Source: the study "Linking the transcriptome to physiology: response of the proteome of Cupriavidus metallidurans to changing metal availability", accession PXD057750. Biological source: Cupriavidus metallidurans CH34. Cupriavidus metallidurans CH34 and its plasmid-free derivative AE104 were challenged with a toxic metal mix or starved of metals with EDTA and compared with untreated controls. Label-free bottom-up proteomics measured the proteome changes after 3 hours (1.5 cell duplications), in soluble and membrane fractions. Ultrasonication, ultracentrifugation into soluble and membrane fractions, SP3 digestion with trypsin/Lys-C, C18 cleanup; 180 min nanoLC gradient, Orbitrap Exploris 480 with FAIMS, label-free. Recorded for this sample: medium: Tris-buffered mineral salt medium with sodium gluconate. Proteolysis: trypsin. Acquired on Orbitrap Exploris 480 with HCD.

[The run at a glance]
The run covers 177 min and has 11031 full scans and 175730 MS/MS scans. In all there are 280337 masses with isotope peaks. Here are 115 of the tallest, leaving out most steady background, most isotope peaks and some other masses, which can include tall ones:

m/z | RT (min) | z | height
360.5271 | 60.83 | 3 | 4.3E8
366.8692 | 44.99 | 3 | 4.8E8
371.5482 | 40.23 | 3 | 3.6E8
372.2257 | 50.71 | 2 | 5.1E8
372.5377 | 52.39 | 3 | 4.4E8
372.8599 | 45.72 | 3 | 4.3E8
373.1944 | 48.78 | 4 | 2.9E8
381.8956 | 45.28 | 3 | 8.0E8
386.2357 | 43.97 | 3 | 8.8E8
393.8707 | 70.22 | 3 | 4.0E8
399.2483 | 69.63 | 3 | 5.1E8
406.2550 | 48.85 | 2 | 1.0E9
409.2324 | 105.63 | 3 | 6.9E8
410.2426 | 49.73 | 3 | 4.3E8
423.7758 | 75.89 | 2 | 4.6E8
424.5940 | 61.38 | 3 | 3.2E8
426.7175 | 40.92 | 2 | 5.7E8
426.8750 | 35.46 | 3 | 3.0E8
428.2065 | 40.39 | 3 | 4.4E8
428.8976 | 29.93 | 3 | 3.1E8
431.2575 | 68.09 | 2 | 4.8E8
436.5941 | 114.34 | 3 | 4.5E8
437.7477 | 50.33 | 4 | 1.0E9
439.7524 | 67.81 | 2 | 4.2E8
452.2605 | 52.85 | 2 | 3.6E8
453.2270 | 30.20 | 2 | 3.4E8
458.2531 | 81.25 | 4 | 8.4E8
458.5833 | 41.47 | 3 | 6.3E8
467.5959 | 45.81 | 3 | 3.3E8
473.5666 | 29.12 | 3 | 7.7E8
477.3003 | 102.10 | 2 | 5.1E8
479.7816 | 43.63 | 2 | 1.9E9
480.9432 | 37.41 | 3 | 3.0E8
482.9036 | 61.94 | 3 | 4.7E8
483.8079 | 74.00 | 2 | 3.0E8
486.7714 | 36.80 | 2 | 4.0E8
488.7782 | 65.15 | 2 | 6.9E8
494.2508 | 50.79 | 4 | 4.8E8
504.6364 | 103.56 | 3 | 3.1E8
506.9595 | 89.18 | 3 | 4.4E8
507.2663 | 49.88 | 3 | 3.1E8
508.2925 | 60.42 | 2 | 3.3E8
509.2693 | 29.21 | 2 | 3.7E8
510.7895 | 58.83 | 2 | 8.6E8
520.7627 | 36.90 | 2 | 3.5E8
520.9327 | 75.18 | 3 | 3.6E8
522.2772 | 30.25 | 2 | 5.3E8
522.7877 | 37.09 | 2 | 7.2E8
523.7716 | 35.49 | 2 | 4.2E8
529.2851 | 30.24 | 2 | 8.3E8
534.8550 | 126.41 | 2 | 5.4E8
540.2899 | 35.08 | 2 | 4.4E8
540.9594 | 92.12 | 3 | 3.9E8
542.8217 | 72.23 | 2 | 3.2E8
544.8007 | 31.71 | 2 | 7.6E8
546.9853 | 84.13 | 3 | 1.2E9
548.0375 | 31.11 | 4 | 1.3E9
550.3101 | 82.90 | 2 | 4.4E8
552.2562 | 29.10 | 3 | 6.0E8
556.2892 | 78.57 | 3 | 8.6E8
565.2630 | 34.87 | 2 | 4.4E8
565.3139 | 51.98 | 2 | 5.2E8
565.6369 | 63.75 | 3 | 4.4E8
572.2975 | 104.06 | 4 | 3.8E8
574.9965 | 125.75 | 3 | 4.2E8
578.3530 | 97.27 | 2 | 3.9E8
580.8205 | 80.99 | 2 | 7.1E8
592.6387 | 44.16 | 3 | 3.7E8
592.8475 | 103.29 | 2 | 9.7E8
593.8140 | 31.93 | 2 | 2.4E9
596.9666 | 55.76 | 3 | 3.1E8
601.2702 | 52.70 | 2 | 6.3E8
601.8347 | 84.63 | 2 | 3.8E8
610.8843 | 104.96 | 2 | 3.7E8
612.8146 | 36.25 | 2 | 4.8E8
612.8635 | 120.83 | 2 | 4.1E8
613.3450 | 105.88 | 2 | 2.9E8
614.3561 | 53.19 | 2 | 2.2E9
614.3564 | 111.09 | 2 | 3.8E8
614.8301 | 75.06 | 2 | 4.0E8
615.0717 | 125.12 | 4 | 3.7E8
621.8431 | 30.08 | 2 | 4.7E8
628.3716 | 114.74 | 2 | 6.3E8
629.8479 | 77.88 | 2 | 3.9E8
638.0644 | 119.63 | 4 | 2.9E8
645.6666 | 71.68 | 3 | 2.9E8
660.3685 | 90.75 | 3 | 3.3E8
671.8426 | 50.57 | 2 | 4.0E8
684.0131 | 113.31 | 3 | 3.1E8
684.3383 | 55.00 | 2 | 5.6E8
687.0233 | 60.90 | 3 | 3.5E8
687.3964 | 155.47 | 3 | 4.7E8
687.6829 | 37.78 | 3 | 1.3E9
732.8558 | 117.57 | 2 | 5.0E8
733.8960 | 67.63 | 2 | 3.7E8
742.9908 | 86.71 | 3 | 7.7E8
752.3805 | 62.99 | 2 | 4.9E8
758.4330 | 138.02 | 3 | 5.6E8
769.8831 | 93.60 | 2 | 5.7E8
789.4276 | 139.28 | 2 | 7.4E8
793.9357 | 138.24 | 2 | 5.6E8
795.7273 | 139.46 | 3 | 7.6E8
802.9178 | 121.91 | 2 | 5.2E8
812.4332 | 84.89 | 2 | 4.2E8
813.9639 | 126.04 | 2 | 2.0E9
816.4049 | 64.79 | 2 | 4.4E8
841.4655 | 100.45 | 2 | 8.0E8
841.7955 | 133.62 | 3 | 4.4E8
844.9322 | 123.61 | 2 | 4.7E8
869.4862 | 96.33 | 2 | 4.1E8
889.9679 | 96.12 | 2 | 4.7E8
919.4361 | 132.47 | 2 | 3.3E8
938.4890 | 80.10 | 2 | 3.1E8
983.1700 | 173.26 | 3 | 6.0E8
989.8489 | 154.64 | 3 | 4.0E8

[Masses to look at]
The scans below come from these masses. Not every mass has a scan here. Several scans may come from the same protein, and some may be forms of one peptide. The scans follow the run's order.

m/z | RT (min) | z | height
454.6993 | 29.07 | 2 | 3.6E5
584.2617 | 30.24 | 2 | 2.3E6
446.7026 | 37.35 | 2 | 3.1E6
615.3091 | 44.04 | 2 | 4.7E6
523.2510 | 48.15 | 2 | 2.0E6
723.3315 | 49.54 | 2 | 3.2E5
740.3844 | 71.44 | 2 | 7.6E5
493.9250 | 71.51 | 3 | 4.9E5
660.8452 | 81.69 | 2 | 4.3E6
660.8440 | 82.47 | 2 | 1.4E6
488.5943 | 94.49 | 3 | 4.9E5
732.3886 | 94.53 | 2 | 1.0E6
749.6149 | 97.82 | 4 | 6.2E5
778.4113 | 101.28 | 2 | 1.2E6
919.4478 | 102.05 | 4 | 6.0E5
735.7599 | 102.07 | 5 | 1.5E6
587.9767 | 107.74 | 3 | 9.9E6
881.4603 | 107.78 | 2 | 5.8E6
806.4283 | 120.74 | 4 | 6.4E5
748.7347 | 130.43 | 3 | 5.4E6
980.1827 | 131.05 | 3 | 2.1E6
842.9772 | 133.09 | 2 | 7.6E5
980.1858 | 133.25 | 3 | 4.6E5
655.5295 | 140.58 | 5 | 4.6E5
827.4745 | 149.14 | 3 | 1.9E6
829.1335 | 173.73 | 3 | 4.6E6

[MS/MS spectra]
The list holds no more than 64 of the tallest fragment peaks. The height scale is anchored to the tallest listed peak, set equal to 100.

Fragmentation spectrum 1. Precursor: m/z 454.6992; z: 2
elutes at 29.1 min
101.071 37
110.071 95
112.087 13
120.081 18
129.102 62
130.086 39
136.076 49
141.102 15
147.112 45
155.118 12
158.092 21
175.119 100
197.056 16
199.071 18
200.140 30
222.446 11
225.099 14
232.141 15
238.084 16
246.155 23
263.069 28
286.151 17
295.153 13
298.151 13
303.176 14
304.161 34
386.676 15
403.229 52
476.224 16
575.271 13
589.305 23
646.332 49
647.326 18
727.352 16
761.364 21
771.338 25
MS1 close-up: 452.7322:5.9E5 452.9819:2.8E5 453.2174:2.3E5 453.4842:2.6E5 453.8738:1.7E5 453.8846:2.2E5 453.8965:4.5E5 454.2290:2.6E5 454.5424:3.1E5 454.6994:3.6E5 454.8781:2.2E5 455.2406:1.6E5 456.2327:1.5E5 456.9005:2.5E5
Possible identities:
* M[Oxidation]DGWVER 99%
Protein: Metal-dependent amidohydrolase (TAT secreted) (Rmet_0005, Q1LSI5)
Peaks accounted for: y1 (175.119); y2 (304.161); y3 (403.229); y4 (589.305); y4^2+ (295.153); y5 (646.332); y6 (761.364); b2 (263.069); y1-NH3 (158.092); y2-H2O (286.151); b2-CH4SO (199.071); immonium R-NH3 (112.087)

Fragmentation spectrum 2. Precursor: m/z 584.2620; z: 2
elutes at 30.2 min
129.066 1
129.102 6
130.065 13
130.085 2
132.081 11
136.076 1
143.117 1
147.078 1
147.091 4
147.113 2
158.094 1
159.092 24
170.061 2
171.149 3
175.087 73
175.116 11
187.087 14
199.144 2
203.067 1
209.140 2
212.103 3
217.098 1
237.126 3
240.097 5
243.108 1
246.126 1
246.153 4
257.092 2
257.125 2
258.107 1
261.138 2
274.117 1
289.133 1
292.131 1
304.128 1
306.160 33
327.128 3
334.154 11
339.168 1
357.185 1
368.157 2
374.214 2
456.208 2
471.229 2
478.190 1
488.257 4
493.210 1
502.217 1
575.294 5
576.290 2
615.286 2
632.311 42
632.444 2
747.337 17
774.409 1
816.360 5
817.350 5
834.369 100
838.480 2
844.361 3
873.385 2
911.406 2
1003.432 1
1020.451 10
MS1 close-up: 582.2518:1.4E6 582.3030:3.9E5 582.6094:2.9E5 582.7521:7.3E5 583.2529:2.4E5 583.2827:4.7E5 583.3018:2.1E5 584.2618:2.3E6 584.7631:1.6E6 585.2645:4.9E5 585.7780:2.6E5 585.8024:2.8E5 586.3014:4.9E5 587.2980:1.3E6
Possible identities:
* FWSDGSNQAR 99%
Protein: Metal-dependent amidohydrolase (TAT secreted) (Rmet_0005, Q1LSI5)
Peaks accounted for: y1 (175.116); y2 (246.153); y3 (374.214); y4 (488.257); y5 (575.294); y6 (632.311); y7 (747.337); y8 (834.369); y9 (1020.451); b2 (334.154); y1-NH3 (158.094); y3-NH3 (357.185); y4-NH3 (471.229); y6-NH3 (615.286); y8-H2O (816.360); y8-NH3 (817.350); y9-NH3^2+ (502.217); a2 (306.160); int. SD (203.067); int. NQ (243.108); int. WS (274.117); immonium W (159.092)

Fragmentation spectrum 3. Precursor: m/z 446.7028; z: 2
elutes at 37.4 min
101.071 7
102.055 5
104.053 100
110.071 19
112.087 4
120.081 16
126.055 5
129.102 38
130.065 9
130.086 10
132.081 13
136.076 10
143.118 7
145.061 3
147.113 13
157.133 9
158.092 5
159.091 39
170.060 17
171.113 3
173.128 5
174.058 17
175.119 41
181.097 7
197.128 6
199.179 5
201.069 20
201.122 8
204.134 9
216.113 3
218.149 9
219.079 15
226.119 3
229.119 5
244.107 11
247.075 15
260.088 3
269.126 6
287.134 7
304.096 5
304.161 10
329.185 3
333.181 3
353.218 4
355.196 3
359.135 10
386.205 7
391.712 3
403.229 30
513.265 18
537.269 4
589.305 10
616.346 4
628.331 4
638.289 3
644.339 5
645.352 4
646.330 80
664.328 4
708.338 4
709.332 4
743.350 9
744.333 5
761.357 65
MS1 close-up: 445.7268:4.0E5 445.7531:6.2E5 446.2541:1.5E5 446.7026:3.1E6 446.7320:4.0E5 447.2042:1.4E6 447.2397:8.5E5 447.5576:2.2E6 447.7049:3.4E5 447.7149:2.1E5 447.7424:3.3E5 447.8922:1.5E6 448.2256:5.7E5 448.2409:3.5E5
Against scan 1, the neutral mass is about 15.99 Da lighter. Shared peaks include scan 1's y1, y2, y3, y4, y5 and y6. Moved by the same mass: scan 1's b2 to 247.075.
Possible identities:
* MDGWVER 99%
Protein: Metal-dependent amidohydrolase (TAT secreted) (Rmet_0005, Q1LSI5)
Peaks accounted for: y1 (175.119); y2 (304.161); y3 (403.229); y4 (589.305); y5 (646.330); y6 (761.357); b2 (247.075); b3 (304.096); y1-NH3 (158.092); y2-NH3 (287.134); y3-NH3 (386.205); y6-H2O (743.350); y6-NH3 (744.333); a2 (219.079); int. VE-CO (201.122); int. GW-CO (216.113); int. VE (229.119); int. GW (244.107); int. DGW (359.135); immonium E (102.055); immonium M (104.053); immonium R-NH3 (112.087); immonium W (159.091)

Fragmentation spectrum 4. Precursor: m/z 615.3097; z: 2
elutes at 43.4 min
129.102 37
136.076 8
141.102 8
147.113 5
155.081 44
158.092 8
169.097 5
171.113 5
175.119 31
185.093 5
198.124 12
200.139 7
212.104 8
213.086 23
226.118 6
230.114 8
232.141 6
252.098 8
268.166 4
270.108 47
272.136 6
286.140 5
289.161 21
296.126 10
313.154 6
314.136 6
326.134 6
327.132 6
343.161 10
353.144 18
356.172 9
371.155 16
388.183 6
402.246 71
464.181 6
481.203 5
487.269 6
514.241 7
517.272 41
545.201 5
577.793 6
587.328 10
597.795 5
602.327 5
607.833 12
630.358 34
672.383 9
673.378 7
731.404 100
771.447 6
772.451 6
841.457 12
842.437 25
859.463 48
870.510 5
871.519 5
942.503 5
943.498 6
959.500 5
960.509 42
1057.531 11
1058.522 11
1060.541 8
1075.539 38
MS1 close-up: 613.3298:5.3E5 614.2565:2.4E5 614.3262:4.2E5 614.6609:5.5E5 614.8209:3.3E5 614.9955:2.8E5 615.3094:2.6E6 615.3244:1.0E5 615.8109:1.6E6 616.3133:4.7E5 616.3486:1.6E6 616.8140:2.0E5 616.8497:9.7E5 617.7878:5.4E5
Possible identities:
* GPDTQTIDLGGR 99%
Protein: Metal-dependent amidohydrolase (TAT secreted) (Rmet_0005, Q1LSI5)
Peaks accounted for: y1 (175.119); y2 (232.141); y3 (289.161); y4 (402.246); y5 (517.272); y6 (630.358); y7 (731.404); y8 (859.463); y9 (960.509); y10 (1075.539); b2 (155.081); b3 (270.108); b4 (371.155); y1-NH3 (158.092); y3-NH3 (272.136); y8-H2O (841.457); y8-NH3 (842.437); y9-H2O (942.503); y10-H2O (1057.531); y11-H2O^2+ (577.793); b3-H2O (252.098); b4-H2O (353.144); b5-H2O (481.203); a4 (343.161); int. LG (171.113); int. PD-CO (185.093); int. TQ-H2O (212.104); int. PD (213.086); int. TQ (230.114); int. DLG (286.140); int. PDT-H2O (296.126); int. PDT (314.136); y9-H2O 13C (943.498)

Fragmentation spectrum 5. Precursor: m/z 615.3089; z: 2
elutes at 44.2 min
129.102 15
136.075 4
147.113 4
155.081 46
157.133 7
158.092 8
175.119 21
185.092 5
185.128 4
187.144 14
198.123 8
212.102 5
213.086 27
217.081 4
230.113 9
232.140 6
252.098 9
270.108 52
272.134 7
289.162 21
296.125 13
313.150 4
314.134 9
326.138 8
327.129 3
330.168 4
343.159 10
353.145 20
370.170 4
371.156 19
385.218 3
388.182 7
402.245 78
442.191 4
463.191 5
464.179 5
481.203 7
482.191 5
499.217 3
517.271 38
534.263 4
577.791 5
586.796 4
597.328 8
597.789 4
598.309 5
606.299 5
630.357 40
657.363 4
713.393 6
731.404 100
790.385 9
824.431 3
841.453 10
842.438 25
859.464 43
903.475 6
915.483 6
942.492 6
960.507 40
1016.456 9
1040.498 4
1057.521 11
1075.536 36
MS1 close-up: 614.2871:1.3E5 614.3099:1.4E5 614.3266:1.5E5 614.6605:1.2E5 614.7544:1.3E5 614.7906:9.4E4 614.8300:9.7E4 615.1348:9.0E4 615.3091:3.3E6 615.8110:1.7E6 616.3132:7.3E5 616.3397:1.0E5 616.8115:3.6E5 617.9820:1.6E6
Same precursor as scan 4. The peaks in common include that scan's y3, y4, y5, y6, y7, y8, y9 and y10.
Possible identities:
* GPDTQTIDLGGR 99%
Protein: Metal-dependent amidohydrolase (TAT secreted) (Rmet_0005, Q1LSI5)
Peaks accounted for: y1 (175.119); y2 (232.140); y3 (289.162); y4 (402.245); y5 (517.271); y6 (630.357); y7 (731.404); y8 (859.464); y9 (960.507); y10 (1075.536); y11^2+ (586.796); b2 (155.081); b3 (270.108); b4 (371.156); b5 (499.217); y1-NH3 (158.092); y3-NH3 (272.134); y4-NH3 (385.218); y7-H2O (713.393); y8-H2O (841.453); y8-NH3 (842.438); y9-H2O (942.492); y10-H2O (1057.521); y11-H2O^2+ (577.791); b3-H2O (252.098); b4-H2O (353.145); b5-H2O (481.203); b5-NH3 (482.191); a4 (343.159); p-H2O^2+ (606.299); int. PD-CO (185.092); int. TQ-H2O (212.102); int. PD (213.086); int. DT (217.081); int. TQ (230.113); int. PDT-H2O (296.125); int. PDT (314.134); int. TID (330.168); int. PDTQ (442.191)

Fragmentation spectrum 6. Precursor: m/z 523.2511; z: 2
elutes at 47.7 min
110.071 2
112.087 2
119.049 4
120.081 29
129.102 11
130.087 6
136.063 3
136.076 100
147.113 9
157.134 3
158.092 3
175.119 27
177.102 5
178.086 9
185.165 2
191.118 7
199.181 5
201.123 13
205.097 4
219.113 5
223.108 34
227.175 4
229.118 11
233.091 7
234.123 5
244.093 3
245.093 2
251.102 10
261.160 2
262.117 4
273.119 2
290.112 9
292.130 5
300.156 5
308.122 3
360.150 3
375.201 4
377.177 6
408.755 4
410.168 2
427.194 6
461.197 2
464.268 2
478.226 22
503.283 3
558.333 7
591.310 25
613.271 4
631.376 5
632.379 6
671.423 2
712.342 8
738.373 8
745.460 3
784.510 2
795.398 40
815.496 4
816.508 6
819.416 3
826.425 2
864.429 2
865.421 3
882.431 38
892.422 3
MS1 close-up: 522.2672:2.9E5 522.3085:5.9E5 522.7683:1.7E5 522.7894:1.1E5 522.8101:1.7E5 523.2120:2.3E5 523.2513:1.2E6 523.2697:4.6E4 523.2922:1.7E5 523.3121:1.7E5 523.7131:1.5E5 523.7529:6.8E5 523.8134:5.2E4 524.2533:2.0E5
Possible identities:
* YSGFLTSDR 99%
Protein: Metal-dependent amidohydrolase (TAT secreted) (Rmet_0005, Q1LSI5)
Peaks accounted for: y1 (175.119); y3 (377.177); y4 (478.226); y5 (591.310); y6 (738.373); y7 (795.398); y8 (882.431); b2 (251.102); b3 (308.122); y1-NH3 (158.092); y2-NH3 (273.119); y3-NH3 (360.150); y4-NH3 (461.197); y8-H2O (864.429); b2-H2O (233.091); b3-H2O (290.112); a2 (223.108); int. GF-CO (177.102); int. GF (205.097); int. FL (261.160); int. SGF (292.130); immonium R-NH3 (112.087); immonium F (120.081); immonium Y (136.076)

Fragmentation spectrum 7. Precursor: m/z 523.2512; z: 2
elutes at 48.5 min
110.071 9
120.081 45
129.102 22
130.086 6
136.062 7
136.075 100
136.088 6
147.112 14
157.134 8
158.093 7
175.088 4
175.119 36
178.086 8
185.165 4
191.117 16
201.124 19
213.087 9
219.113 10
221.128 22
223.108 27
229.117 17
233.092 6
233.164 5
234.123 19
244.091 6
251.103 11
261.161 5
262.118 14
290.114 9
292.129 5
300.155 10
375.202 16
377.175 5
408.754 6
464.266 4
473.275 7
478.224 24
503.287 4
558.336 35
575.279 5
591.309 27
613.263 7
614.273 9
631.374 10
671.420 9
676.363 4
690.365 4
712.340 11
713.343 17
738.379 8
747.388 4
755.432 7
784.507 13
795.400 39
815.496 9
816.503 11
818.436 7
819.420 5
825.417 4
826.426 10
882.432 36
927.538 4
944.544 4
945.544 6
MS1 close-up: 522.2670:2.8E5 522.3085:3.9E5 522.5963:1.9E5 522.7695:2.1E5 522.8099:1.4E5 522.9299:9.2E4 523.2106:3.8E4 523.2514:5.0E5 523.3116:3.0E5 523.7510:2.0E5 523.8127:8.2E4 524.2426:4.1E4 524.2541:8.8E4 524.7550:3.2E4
Same precursor as scan 6. Shared peaks include that scan's b2, y1, y3, y4, y5, y6, y7 and y8.
Possible identities:
* YSGFLTSDR 99%
Protein: Metal-dependent amidohydrolase (TAT secreted) (Rmet_0005, Q1LSI5)
Peaks accounted for: y1 (175.119); y3 (377.175); y4 (478.224); y5 (591.309); y6 (738.379); y7 (795.400); y8 (882.432); b2 (251.103); y1-NH3 (158.093); b2-H2O (233.092); b3-H2O (290.114); a2 (223.108); int. FL-CO (233.164); int. FL (261.161); int. SGF (292.129); immonium F (120.081); immonium Y (136.075)

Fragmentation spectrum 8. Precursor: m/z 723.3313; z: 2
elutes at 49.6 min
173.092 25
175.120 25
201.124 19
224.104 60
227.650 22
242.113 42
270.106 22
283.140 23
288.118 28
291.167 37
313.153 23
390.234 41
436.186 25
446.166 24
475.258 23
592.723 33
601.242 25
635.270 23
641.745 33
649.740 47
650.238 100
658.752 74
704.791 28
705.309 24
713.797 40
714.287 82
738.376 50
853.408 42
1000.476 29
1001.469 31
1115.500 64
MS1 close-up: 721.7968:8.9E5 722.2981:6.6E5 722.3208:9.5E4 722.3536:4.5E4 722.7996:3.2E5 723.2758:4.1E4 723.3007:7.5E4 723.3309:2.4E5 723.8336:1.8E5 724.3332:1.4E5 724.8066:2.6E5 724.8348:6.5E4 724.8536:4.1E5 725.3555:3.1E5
Possible identities:
* ASTADFDGYQVGSK 90%
Protein: NADPH-dependent FMN reductase (msuE, Q1LDX6)
Peaks accounted for: y3 (291.167); y4 (390.234); y7 (738.376); y8 (853.408); y9 (1000.476); y10 (1115.500); b3-H2O (242.113); b4-H2O (313.153); int. TAD-H2O (270.106); int. TAD (288.118)

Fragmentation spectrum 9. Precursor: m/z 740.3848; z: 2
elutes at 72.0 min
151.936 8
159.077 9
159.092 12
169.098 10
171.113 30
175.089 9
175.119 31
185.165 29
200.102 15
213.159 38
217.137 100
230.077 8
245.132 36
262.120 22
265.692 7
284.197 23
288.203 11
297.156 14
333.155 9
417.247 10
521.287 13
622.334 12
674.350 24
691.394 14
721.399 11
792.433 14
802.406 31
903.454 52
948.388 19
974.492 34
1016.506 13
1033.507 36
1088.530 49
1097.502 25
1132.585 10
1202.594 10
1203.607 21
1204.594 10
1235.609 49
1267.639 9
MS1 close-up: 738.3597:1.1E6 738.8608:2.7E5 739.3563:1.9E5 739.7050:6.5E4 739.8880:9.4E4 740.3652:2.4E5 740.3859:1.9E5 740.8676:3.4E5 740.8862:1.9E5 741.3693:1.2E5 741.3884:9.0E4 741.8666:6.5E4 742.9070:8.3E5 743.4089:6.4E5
Possible identities:
* IVAVGSM[Oxidation]DAVAQFR 99%
Protein: Metal-dependent amidohydrolase (TAT secreted) (Rmet_0005, Q1LSI5)
Peaks accounted for: y1 (175.119); y4 (521.287); y6 (691.394); y10 (1097.502); b2 (213.159); b3 (284.197); b7 (674.350); y10-CH4SO (1033.507); y12-CH4SO (1203.607); a2 (185.165)
Another precursor seems to contribute: MLFNATQQEELR [z=2] - b2 (245.132); y2 (288.203); y3 (417.247); y6 (802.406); y7 (903.454); y8 (974.492); y9 (1088.530)

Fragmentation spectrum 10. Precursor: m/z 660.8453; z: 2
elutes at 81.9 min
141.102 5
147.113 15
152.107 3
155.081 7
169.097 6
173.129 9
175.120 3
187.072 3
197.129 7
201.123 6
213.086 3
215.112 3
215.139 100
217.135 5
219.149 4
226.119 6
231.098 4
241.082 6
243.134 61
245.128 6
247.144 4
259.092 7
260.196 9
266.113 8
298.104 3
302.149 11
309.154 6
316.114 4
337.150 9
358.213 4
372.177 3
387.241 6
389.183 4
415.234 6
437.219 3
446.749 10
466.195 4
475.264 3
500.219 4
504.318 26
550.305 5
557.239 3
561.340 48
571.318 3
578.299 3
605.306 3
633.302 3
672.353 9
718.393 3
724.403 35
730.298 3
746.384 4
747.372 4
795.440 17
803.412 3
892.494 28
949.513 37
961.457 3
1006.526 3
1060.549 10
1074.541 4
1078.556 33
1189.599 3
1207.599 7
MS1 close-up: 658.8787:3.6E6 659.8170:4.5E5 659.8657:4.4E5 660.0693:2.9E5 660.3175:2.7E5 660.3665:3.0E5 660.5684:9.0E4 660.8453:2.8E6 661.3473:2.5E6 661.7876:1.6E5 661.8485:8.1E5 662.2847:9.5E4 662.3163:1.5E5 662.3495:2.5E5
Possible identities:
* LEEGPAYGPFLK 99%
Protein: Metal-dependent amidohydrolase (TAT secreted) (Rmet_0005, Q1LSI5)
Peaks accounted for: y1 (147.113); y2 (260.196); y4 (504.318); y5 (561.340); y6 (724.403); y7 (795.440); y8 (892.494); y8^2+ (446.749); y9 (949.513); y9^2+ (475.264); y10 (1078.556); y11 (1207.599); b2 (243.134); b3 (372.177); y10-H2O (1060.549); y11-H2O (1189.599); a2 (215.139); int. PA-CO (141.102); int. GP (155.081); int. PA (169.097); int. EG (187.072); int. PF-CO (217.135); int. GPA (226.119); int. EE-CO (231.098); int. EE-H2O (241.082); int. PF (245.128); int. EE (259.092); int. EEG-H2O (298.104); int. GPF (302.149); int. EEG (316.114); int. PFL (358.213); int. GPAY (389.183); int. GPFL (415.234); int. PAYGPF (633.302)

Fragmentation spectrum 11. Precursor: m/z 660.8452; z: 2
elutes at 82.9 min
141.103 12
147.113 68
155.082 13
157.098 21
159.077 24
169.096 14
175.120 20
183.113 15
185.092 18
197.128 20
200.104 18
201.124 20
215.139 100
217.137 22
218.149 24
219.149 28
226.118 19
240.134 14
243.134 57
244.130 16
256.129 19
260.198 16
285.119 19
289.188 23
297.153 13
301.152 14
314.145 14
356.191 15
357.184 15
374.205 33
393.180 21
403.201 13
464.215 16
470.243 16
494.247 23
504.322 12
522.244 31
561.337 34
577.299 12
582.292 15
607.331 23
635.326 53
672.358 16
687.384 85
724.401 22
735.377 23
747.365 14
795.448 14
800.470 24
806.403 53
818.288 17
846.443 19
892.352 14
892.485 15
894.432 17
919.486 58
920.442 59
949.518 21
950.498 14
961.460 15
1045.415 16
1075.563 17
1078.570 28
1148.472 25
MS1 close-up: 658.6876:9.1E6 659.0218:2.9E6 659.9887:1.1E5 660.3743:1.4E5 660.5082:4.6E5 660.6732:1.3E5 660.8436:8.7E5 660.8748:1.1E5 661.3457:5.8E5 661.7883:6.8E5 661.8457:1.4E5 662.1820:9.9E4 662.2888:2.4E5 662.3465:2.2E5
Same precursor as scan 10. The peaks in common include that scan's y2, y4, y5, y6, y7, y8, y9 and y10.
Possible identities:
* LEEGPAYGPFLK 99%
Protein: Metal-dependent amidohydrolase (TAT secreted) (Rmet_0005, Q1LSI5)
Peaks accounted for: y1 (147.113); y2 (260.198); y4 (504.322); y5 (561.337); y6 (724.401); y7 (795.448); y8 (892.485); y9 (949.518); y10 (1078.570); b2 (243.134); a2 (215.139); int. GPA (226.118)

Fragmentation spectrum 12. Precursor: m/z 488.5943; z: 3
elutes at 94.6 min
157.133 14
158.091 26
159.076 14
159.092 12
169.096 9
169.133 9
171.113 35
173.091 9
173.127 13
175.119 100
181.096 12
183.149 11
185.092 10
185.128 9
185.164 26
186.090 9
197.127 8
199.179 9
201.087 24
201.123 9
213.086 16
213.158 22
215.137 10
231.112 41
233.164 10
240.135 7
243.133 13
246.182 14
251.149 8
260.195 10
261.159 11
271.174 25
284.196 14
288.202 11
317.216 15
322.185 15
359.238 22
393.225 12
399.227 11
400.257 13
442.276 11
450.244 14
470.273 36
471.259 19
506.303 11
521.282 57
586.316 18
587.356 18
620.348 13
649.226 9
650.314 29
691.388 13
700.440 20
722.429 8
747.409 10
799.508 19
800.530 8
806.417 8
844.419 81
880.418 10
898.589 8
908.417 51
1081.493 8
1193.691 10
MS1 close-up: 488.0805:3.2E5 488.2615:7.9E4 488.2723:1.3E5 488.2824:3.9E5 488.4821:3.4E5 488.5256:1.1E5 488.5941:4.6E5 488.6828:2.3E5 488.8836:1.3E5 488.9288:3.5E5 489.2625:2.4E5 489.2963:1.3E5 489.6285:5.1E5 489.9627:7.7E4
Relative to scan 9, the neutral mass is about 15.99 Da lighter. Shared peaks include that scan's b2, b3, y1, y4 and y6. Moved by the same mass: that scan's y10 to 1081.493.
Possible identities:
* IVAVGSMDAVAQFR 99%
Protein: Metal-dependent amidohydrolase (TAT secreted) (Rmet_0005, Q1LSI5)
Peaks accounted for: y1 (175.119); y2 (322.185); y3 (450.244); y4 (521.282); y5 (620.348); y6 (691.388); y7 (806.417); y10 (1081.493); b2 (213.158); b3 (284.196); b9 (844.419); y1-NH3 (158.091); a2 (185.164)

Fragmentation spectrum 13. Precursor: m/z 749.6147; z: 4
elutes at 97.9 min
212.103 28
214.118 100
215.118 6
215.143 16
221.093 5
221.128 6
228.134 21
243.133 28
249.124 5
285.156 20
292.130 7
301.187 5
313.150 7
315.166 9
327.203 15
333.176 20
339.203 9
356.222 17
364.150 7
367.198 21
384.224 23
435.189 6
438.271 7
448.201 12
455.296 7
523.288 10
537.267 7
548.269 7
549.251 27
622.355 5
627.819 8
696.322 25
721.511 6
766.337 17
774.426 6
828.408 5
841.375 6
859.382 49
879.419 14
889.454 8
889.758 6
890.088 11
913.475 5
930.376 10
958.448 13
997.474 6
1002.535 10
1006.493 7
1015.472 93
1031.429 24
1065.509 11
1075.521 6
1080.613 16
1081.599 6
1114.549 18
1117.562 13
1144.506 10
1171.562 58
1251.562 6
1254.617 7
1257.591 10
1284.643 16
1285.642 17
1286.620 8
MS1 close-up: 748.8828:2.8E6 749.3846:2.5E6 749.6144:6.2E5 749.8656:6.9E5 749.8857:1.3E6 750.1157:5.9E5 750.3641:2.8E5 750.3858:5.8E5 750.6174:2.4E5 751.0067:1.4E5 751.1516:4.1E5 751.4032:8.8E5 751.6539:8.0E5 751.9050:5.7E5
Possible identities:
* ASAVGC[Carbamidomethyl]TSLHDAGIGTSGVHDLDIVNAAMR 90%
Protein: Metal-dependent amidohydrolase (TAT secreted) (Rmet_0005, Q1LSI5)
Peaks accounted for: y7 (774.426); y8 (889.454); y9 (1002.535); y10 (1117.562); y11 (1254.617); y11^2+ (627.819); y16^2+ (828.408); y20^2+ (1006.493); y26^3+ (889.758); b3-H2O (212.103); y26^3+ 13C (890.088)
Another precursor seems to contribute: VNLGVGVYFTDEGK [z=2] - b2 (214.118); b3 (327.203); y3 (333.176); b4 (384.224); y4 (448.201); y5 (549.251); y6 (696.322); y7 (859.382); y8 (958.448); y9 (1015.472); y11 (1171.562); y12 (1284.643)

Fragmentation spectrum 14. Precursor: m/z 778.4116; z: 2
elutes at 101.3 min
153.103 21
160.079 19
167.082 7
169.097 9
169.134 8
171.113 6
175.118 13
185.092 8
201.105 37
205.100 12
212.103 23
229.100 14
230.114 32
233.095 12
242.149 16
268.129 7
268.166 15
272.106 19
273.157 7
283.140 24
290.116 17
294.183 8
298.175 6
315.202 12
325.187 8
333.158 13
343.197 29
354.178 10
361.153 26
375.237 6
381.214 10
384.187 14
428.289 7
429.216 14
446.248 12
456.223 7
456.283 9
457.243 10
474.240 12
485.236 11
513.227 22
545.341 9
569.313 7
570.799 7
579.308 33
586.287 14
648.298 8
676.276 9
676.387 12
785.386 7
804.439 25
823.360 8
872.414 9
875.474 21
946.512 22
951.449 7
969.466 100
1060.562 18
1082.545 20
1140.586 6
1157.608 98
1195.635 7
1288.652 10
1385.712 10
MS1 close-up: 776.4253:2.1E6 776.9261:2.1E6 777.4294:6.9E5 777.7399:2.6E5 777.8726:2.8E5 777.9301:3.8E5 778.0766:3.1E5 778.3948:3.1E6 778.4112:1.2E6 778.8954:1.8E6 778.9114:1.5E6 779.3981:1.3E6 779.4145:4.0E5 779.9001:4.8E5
Possible identities:
* VAPMPNAAQMVASIR 99%
Protein: Metal-dependent amidohydrolase (TAT secreted) (Rmet_0005, Q1LSI5)
Peaks accounted for: y1 (175.118); y3 (375.237); y5 (545.341); y6 (676.387); y7 (804.439); y8 (875.474); y9 (946.512); y10 (1060.562); y11 (1157.608); y11^2+ (579.308); y12 (1288.652); y13 (1385.712); b2 (171.113); b3 (268.166); y11-NH3 (1140.586); y11-NH3^2+ (570.799); b2-H2O (153.103); int. PNA (283.140); int. PNAA (354.178)
Another precursor seems to contribute: MTGALLPSAQEYFK [z=2] - b2 (233.095); b3 (290.116); y2 (294.183); b4 (361.153); y3 (457.243); b5 (474.240); y4 (586.287); y6 (785.386); y7 (872.414); y8 (969.466); y9 (1082.545); y10 (1195.635)

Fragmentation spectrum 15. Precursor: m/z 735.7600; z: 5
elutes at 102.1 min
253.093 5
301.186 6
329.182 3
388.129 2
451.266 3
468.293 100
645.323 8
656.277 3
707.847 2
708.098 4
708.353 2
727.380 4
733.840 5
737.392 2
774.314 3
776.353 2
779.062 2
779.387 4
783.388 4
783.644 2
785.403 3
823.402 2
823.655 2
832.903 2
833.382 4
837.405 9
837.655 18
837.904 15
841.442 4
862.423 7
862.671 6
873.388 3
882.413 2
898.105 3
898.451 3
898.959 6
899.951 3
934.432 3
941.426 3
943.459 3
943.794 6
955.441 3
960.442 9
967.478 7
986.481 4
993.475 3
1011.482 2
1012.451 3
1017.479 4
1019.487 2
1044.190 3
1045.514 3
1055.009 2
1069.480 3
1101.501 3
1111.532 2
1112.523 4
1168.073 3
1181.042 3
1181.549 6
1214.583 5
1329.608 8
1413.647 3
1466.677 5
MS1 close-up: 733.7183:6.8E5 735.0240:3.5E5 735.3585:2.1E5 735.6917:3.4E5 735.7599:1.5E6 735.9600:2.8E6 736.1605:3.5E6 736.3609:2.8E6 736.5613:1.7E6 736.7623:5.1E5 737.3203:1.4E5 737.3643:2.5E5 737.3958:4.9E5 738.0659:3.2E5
Possible identities:
* ASAVGC[Carbamidomethyl]TSLHDAGIGTSGVHDLDIVNAAMRDDPPVR 90%
Protein: Metal-dependent amidohydrolase (TAT secreted) (Rmet_0005, Q1LSI5)
Peaks accounted for: y4 (468.293); y13^2+ (727.380); y15^2+ (841.442); y16^2+ (898.959); y17^2+ (967.478); y17^3+ (645.323); y19^2+ (1045.514); y22^3+ (779.062); y27^3+ (943.459); b4 (329.182); b23^2+ (1111.532); b24^2+ (1168.073); y4-NH3 (451.266); y7-NH3 (837.405); b19-H2O^2+ (862.423); a4 (301.186); int. HD (253.093); y27^3+ 13C (943.794)

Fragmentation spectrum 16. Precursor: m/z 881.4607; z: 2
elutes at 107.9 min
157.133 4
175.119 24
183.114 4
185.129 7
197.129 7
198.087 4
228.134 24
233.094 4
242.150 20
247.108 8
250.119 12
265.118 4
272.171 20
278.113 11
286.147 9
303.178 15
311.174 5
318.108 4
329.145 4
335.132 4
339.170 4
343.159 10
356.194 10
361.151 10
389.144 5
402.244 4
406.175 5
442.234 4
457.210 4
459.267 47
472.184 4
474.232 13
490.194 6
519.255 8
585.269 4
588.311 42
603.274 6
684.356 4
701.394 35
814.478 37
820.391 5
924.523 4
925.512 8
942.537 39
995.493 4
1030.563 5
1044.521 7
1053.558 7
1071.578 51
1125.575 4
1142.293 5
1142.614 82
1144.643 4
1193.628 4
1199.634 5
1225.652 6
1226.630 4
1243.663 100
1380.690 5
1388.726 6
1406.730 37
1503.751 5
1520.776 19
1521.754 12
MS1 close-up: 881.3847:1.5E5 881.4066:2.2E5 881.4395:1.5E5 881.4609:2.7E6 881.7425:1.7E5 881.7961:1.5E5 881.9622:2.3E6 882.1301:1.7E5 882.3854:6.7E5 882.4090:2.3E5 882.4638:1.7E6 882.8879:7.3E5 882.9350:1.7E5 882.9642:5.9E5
Possible identities:
* GALNYTAEQLIEGVQR 99%
Protein: Metal-dependent amidohydrolase (TAT secreted) (Rmet_0005, Q1LSI5)
Peaks accounted for: y1 (175.119); y2 (303.178); y3 (402.244); y4 (459.267); y5 (588.311); y6 (701.394); y7 (814.478); y8 (942.537); y9 (1071.578); y10 (1142.614); y11 (1243.663); y12 (1406.730); y13 (1520.776); b3 (242.150); b4 (356.194); b5 (519.255); b8 (820.391); y2-NH3 (286.147); y8-H2O (924.523); y8-NH3 (925.512); y11-H2O (1225.652); y11-NH3 (1226.630); y12-H2O (1388.726); y13-NH3 (1503.751); b4-NH3 (339.170); b6-NH3 (603.274); int. AL-CO (157.133); int. AL (185.129); int. LN (228.134); int. YT-H2O (247.108); int. NY-CO (250.119); int. YT (265.118); int. NY (278.113); int. AEQ (329.145)

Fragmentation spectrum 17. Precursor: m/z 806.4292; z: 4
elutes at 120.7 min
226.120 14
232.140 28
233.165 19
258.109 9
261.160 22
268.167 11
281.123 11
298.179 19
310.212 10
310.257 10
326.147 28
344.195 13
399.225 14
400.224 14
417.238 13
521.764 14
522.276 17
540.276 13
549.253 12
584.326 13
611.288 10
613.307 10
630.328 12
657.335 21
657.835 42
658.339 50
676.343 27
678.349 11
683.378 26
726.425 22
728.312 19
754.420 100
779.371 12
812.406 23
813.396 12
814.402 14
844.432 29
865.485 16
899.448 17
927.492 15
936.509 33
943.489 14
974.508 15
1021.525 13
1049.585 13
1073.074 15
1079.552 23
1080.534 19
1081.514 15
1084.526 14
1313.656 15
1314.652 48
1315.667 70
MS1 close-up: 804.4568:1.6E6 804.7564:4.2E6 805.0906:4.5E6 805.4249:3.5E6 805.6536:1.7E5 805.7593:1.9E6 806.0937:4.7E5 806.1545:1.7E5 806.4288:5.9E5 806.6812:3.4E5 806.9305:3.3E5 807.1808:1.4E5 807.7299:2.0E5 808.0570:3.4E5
Possible identities:
* QRLDAVAPNNPVFILESN[Deamidated]GHIAYVNSAALK 90%
Protein: Metal-dependent amidohydrolase (TAT secreted) (Rmet_0005, Q1LSI5)
Peaks accounted for: y8 (865.485); y9 (936.509); y10 (1049.585); y16^2+ (844.432); y18^2+ (974.508); b5 (584.326); b6 (683.378); b7 (754.420); b10 (1079.552); b10^2+ (540.276); y15-NH3^2+ (779.371); b8-H2O^2+ (417.238); a7 (726.425); int. PVF (344.195)

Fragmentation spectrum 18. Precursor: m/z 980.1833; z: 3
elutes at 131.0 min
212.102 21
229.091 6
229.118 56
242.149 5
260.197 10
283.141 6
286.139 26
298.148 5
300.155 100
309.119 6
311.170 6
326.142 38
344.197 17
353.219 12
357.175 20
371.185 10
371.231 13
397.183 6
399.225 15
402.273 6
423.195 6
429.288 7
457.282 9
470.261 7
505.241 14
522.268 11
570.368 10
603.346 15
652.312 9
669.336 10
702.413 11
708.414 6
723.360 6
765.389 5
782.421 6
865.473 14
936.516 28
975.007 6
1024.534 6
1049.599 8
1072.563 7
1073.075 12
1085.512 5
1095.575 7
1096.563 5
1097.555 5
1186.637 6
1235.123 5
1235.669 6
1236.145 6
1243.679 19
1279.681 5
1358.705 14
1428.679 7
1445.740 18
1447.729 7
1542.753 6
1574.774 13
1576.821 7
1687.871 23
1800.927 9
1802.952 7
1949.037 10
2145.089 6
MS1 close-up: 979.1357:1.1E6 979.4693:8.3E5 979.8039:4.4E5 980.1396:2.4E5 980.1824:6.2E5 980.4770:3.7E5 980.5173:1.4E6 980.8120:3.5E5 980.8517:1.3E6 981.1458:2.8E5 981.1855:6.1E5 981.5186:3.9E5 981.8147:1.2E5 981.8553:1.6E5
Against scan 17, the neutral mass is about 284.16 Da lighter. The peaks in common include scan 17's y8, y9 and y10. Shifted by that mass: that scan's b6 to 399.225 (b4 here), b7 to 470.261 (b5 here).
Possible identities:
* LDAVAPNNPVFILESN[Deamidated]GHIAYVNSAALK 99%
Protein: Metal-dependent amidohydrolase (TAT secreted) (Rmet_0005, Q1LSI5)
Peaks accounted for: y2 (260.197); y4 (402.273); y6 (603.346); y7 (702.413); y8 (865.473); y9 (936.516); y10 (1049.599); y12 (1243.679); y13 (1358.705); y14 (1445.740); y15 (1574.774); y16 (1687.871); y17 (1800.927); y20^2+ (1072.563); y23^2+ (1235.123); b2 (229.118); b3 (300.155); b4 (399.225); b5 (470.261); a4 (371.231); int. PN (212.102); int. NN (229.091); int. AVA (242.149); int. APN (283.141); int. DAV (286.139); int. NPV (311.170); int. PVF (344.197); int. DAVA (357.175); int. APNN (397.183); int. PNNP (423.195); int. PVFI (457.282); int. PNNPV (522.268); int. PVFIL (570.368); int. PNNPVF (669.336)

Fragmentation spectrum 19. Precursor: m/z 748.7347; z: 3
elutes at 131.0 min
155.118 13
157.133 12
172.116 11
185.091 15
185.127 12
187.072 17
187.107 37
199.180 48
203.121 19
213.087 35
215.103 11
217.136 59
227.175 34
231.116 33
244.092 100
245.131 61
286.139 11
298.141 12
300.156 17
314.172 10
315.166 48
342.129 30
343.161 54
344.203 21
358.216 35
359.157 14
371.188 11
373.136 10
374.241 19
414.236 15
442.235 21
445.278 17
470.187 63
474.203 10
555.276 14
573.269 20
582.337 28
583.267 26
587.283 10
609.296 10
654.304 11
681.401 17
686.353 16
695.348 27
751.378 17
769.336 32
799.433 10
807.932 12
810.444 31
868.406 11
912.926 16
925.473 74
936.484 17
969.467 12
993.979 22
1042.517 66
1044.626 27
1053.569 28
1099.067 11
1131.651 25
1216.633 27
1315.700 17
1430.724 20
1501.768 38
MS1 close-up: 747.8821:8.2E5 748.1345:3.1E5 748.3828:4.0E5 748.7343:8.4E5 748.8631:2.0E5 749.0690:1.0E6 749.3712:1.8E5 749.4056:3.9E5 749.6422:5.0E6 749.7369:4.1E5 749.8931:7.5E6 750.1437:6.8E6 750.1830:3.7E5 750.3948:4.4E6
Possible identities: no reliable match

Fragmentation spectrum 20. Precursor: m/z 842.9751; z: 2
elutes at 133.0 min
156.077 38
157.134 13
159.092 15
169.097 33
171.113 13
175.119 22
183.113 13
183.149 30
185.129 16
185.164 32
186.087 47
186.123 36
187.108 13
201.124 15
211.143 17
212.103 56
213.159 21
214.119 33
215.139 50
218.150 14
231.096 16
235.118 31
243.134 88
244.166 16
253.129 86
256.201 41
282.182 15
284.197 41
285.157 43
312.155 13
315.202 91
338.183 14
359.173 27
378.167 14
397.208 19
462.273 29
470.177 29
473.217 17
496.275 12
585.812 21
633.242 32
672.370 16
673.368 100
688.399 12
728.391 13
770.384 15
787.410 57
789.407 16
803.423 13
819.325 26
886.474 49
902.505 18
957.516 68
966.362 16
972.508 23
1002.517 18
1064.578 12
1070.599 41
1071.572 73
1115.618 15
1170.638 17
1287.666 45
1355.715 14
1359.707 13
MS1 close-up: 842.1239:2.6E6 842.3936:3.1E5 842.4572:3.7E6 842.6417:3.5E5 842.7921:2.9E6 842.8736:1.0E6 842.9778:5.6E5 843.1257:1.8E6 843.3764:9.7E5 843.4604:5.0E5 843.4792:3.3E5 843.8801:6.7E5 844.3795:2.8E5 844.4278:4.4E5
Possible identities:
* LVLDTQIVDLSEIAR 80%
* anything else 20%
Protein: NADPH-dependent FMN reductase (msuE, Q1LDX6), if the peptide is right
Peaks accounted for: y1 (175.119); y6 (688.399); y7 (803.423); y12 (1359.707); b2 (213.159); y13-NH3^2+ (728.391); a2 (185.164)

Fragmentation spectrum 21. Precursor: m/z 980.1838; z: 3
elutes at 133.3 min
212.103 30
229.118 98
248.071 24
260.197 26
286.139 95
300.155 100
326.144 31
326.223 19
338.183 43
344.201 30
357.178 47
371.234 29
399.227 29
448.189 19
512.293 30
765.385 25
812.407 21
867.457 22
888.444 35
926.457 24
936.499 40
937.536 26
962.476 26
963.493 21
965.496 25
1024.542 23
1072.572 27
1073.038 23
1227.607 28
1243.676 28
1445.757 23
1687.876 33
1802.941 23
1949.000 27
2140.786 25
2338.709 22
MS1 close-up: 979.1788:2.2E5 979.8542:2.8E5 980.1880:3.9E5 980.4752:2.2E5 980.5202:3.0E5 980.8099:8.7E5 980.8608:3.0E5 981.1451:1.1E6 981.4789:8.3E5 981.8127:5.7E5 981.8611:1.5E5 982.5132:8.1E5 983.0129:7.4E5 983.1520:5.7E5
The same precursor as scan 18, but 2 min later. Shared peaks include that scan's b2, b3, b4, y2, y12, y16 and y20^2+.
Possible identities:
* LDAVAPNNPVFILESN[Deamidated]GHIAYVNSAALK 85%
* anything else 15%
Protein: Metal-dependent amidohydrolase (TAT secreted) (Rmet_0005, Q1LSI5)
Peaks accounted for: y2 (260.197); y12 (1243.676); y16 (1687.876); y20^2+ (1072.572); b2 (229.118); b3 (300.155); b4 (399.227); y18-H2O^2+ (965.496); int. DAV (286.139); int. PNN (326.144); int. DAVA (357.178)

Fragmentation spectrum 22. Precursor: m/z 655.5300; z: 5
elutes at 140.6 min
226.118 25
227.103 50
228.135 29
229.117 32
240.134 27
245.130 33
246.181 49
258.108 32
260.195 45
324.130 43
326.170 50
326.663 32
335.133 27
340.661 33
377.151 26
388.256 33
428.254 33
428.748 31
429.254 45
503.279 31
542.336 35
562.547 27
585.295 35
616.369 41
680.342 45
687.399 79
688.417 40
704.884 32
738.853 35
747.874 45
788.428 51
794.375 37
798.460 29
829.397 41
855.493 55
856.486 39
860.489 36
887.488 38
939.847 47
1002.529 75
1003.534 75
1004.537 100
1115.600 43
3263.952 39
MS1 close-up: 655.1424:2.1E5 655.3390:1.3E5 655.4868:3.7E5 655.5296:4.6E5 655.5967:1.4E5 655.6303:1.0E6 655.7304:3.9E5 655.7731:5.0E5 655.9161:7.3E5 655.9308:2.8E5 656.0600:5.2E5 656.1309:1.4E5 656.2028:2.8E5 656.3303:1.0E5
Possible identities:
* AHDLGWQVAIHAN[Deamidated]GDAAIDTTLDVYEHVLK 85%
* anything else 15%
Protein: Metal-dependent amidohydrolase (TAT secreted) (Rmet_0005, Q1LSI5)
Peaks accounted for: y2 (260.195); y6 (788.428); y7 (887.488); y8 (1002.529); y9 (1115.600); b3 (324.130); b6^2+ (340.661); b16^2+ (829.397); int. DAA (258.108); y8 13C (1003.534)

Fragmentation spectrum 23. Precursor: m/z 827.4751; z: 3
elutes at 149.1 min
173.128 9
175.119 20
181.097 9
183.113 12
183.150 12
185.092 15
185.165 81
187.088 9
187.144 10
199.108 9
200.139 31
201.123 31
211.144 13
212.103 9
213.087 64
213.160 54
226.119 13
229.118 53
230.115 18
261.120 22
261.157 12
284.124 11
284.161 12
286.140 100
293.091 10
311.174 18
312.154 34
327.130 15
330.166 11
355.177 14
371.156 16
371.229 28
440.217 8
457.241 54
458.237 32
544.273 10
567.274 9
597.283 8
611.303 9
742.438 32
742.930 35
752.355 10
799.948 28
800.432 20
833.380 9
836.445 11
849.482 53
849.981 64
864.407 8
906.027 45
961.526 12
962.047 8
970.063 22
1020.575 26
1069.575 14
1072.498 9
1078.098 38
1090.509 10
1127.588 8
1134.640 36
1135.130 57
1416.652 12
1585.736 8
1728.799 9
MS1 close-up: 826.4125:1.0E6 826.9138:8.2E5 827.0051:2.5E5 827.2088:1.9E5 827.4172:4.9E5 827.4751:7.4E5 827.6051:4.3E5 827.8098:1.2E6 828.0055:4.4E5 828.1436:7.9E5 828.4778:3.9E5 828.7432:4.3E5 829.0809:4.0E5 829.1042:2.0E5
Possible identities:
* LVLDTQIVDLSEIARPLGASLTR 90%
Protein: NADPH-dependent FMN reductase (msuE, Q1LDX6)
Peaks accounted for: y1 (175.119); y14^2+ (742.438); y15^2+ (799.948); y16^2+ (849.482); y17^2+ (906.027); y18^2+ (970.063); y19^2+ (1020.575); y20^2+ (1078.098); y21^2+ (1134.640); b2 (213.160); y18-NH3^2+ (961.526); y20-NH3^2+ (1069.575); a2 (185.165); int. LDT-H2O (312.154); int. LDT (330.166); y16^2+ 13C (849.981)

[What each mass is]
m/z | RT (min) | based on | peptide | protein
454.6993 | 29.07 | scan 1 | M[Oxidation]DGWVER | Metal-dependent amidohydrolase (TAT secreted) (Q1LSI5)
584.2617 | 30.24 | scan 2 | FWSDGSNQAR | Metal-dependent amidohydrolase (TAT secreted) (Q1LSI5)
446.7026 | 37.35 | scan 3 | MDGWVER | Metal-dependent amidohydrolase (TAT secreted) (Q1LSI5)
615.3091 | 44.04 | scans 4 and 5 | GPDTQTIDLGGR | Metal-dependent amidohydrolase (TAT secreted) (Q1LSI5)
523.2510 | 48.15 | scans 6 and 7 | YSGFLTSDR | Metal-dependent amidohydrolase (TAT secreted) (Q1LSI5)
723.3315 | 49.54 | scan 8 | ASTADFDGYQVGSK | msuE
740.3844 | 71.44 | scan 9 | IVAVGSM[Oxidation]DAVAQFR | Metal-dependent amidohydrolase (TAT secreted) (Q1LSI5)
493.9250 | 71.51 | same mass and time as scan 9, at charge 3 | IVAVGSM[Oxidation]DAVAQFR | Metal-dependent amidohydrolase (TAT secreted) (Q1LSI5)
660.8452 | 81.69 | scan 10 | LEEGPAYGPFLK | Metal-dependent amidohydrolase (TAT secreted) (Q1LSI5)
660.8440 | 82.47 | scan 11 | LEEGPAYGPFLK | Metal-dependent amidohydrolase (TAT secreted) (Q1LSI5)
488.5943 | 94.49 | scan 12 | IVAVGSMDAVAQFR | Metal-dependent amidohydrolase (TAT secreted) (Q1LSI5)
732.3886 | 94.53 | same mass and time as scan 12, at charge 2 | IVAVGSMDAVAQFR | Metal-dependent amidohydrolase (TAT secreted) (Q1LSI5)
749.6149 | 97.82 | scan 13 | ASAVGC[Carbamidomethyl]TSLHDAGIGTSGVHDLDIVNAAMR | Metal-dependent amidohydrolase (TAT secreted) (Q1LSI5)
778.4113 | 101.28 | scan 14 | VAPMPNAAQMVASIR | Metal-dependent amidohydrolase (TAT secreted) (Q1LSI5)
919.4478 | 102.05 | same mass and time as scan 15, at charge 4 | ASAVGC[Carbamidomethyl]TSLHDAGIGTSGVHDLDIVNAAMRDDPPVR | Metal-dependent amidohydrolase (TAT secreted) (Q1LSI5)
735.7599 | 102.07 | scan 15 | ASAVGC[Carbamidomethyl]TSLHDAGIGTSGVHDLDIVNAAMRDDPPVR | Metal-dependent amidohydrolase (TAT secreted) (Q1LSI5)
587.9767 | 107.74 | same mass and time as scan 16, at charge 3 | GALNYTAEQLIEGVQR | Metal-dependent amidohydrolase (TAT secreted) (Q1LSI5)
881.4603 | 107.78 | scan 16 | GALNYTAEQLIEGVQR | Metal-dependent amidohydrolase (TAT secreted) (Q1LSI5)
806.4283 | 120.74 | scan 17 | QRLDAVAPNNPVFILESN[Deamidated]GHIAYVNSAALK | Metal-dependent amidohydrolase (TAT secreted) (Q1LSI5)
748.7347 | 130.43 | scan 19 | no label | -
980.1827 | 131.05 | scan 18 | LDAVAPNNPVFILESN[Deamidated]GHIAYVNSAALK | Metal-dependent amidohydrolase (TAT secreted) (Q1LSI5)
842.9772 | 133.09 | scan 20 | LVLDTQIVDLSEIAR (uncertain) | msuE, if the peptide is right
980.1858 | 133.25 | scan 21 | LDAVAPNNPVFILESN[Deamidated]GHIAYVNSAALK | Metal-dependent amidohydrolase (TAT secreted) (Q1LSI5)
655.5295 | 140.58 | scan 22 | AHDLGWQVAIHAN[Deamidated]GDAAIDTTLDVYEHVLK | Metal-dependent amidohydrolase (TAT secreted) (Q1LSI5)
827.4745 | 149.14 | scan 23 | LVLDTQIVDLSEIARPLGASLTR | msuE
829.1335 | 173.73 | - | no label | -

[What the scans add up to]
- Scans 1, 2, 3, 4, 5, 6, 7, 9, 10, 11, 12, 13, 14, 15, 16, 17, 18, 21 and 22: 13 peptides of Metal-dependent amidohydrolase (TAT secreted) (Rmet_0005, Q1LSI5). These scans cover residues 85-110, 180-209, 237-263, 269-320, 338-347 and 362-407 of its 584 residues.
- Scans 8 and 23: 2 peptides of NADPH-dependent FMN reductase (msuE, Q1LDX6). These scans cover residues 69-91 and 180-193 of its 221 residues. Scan 20 may belong here too.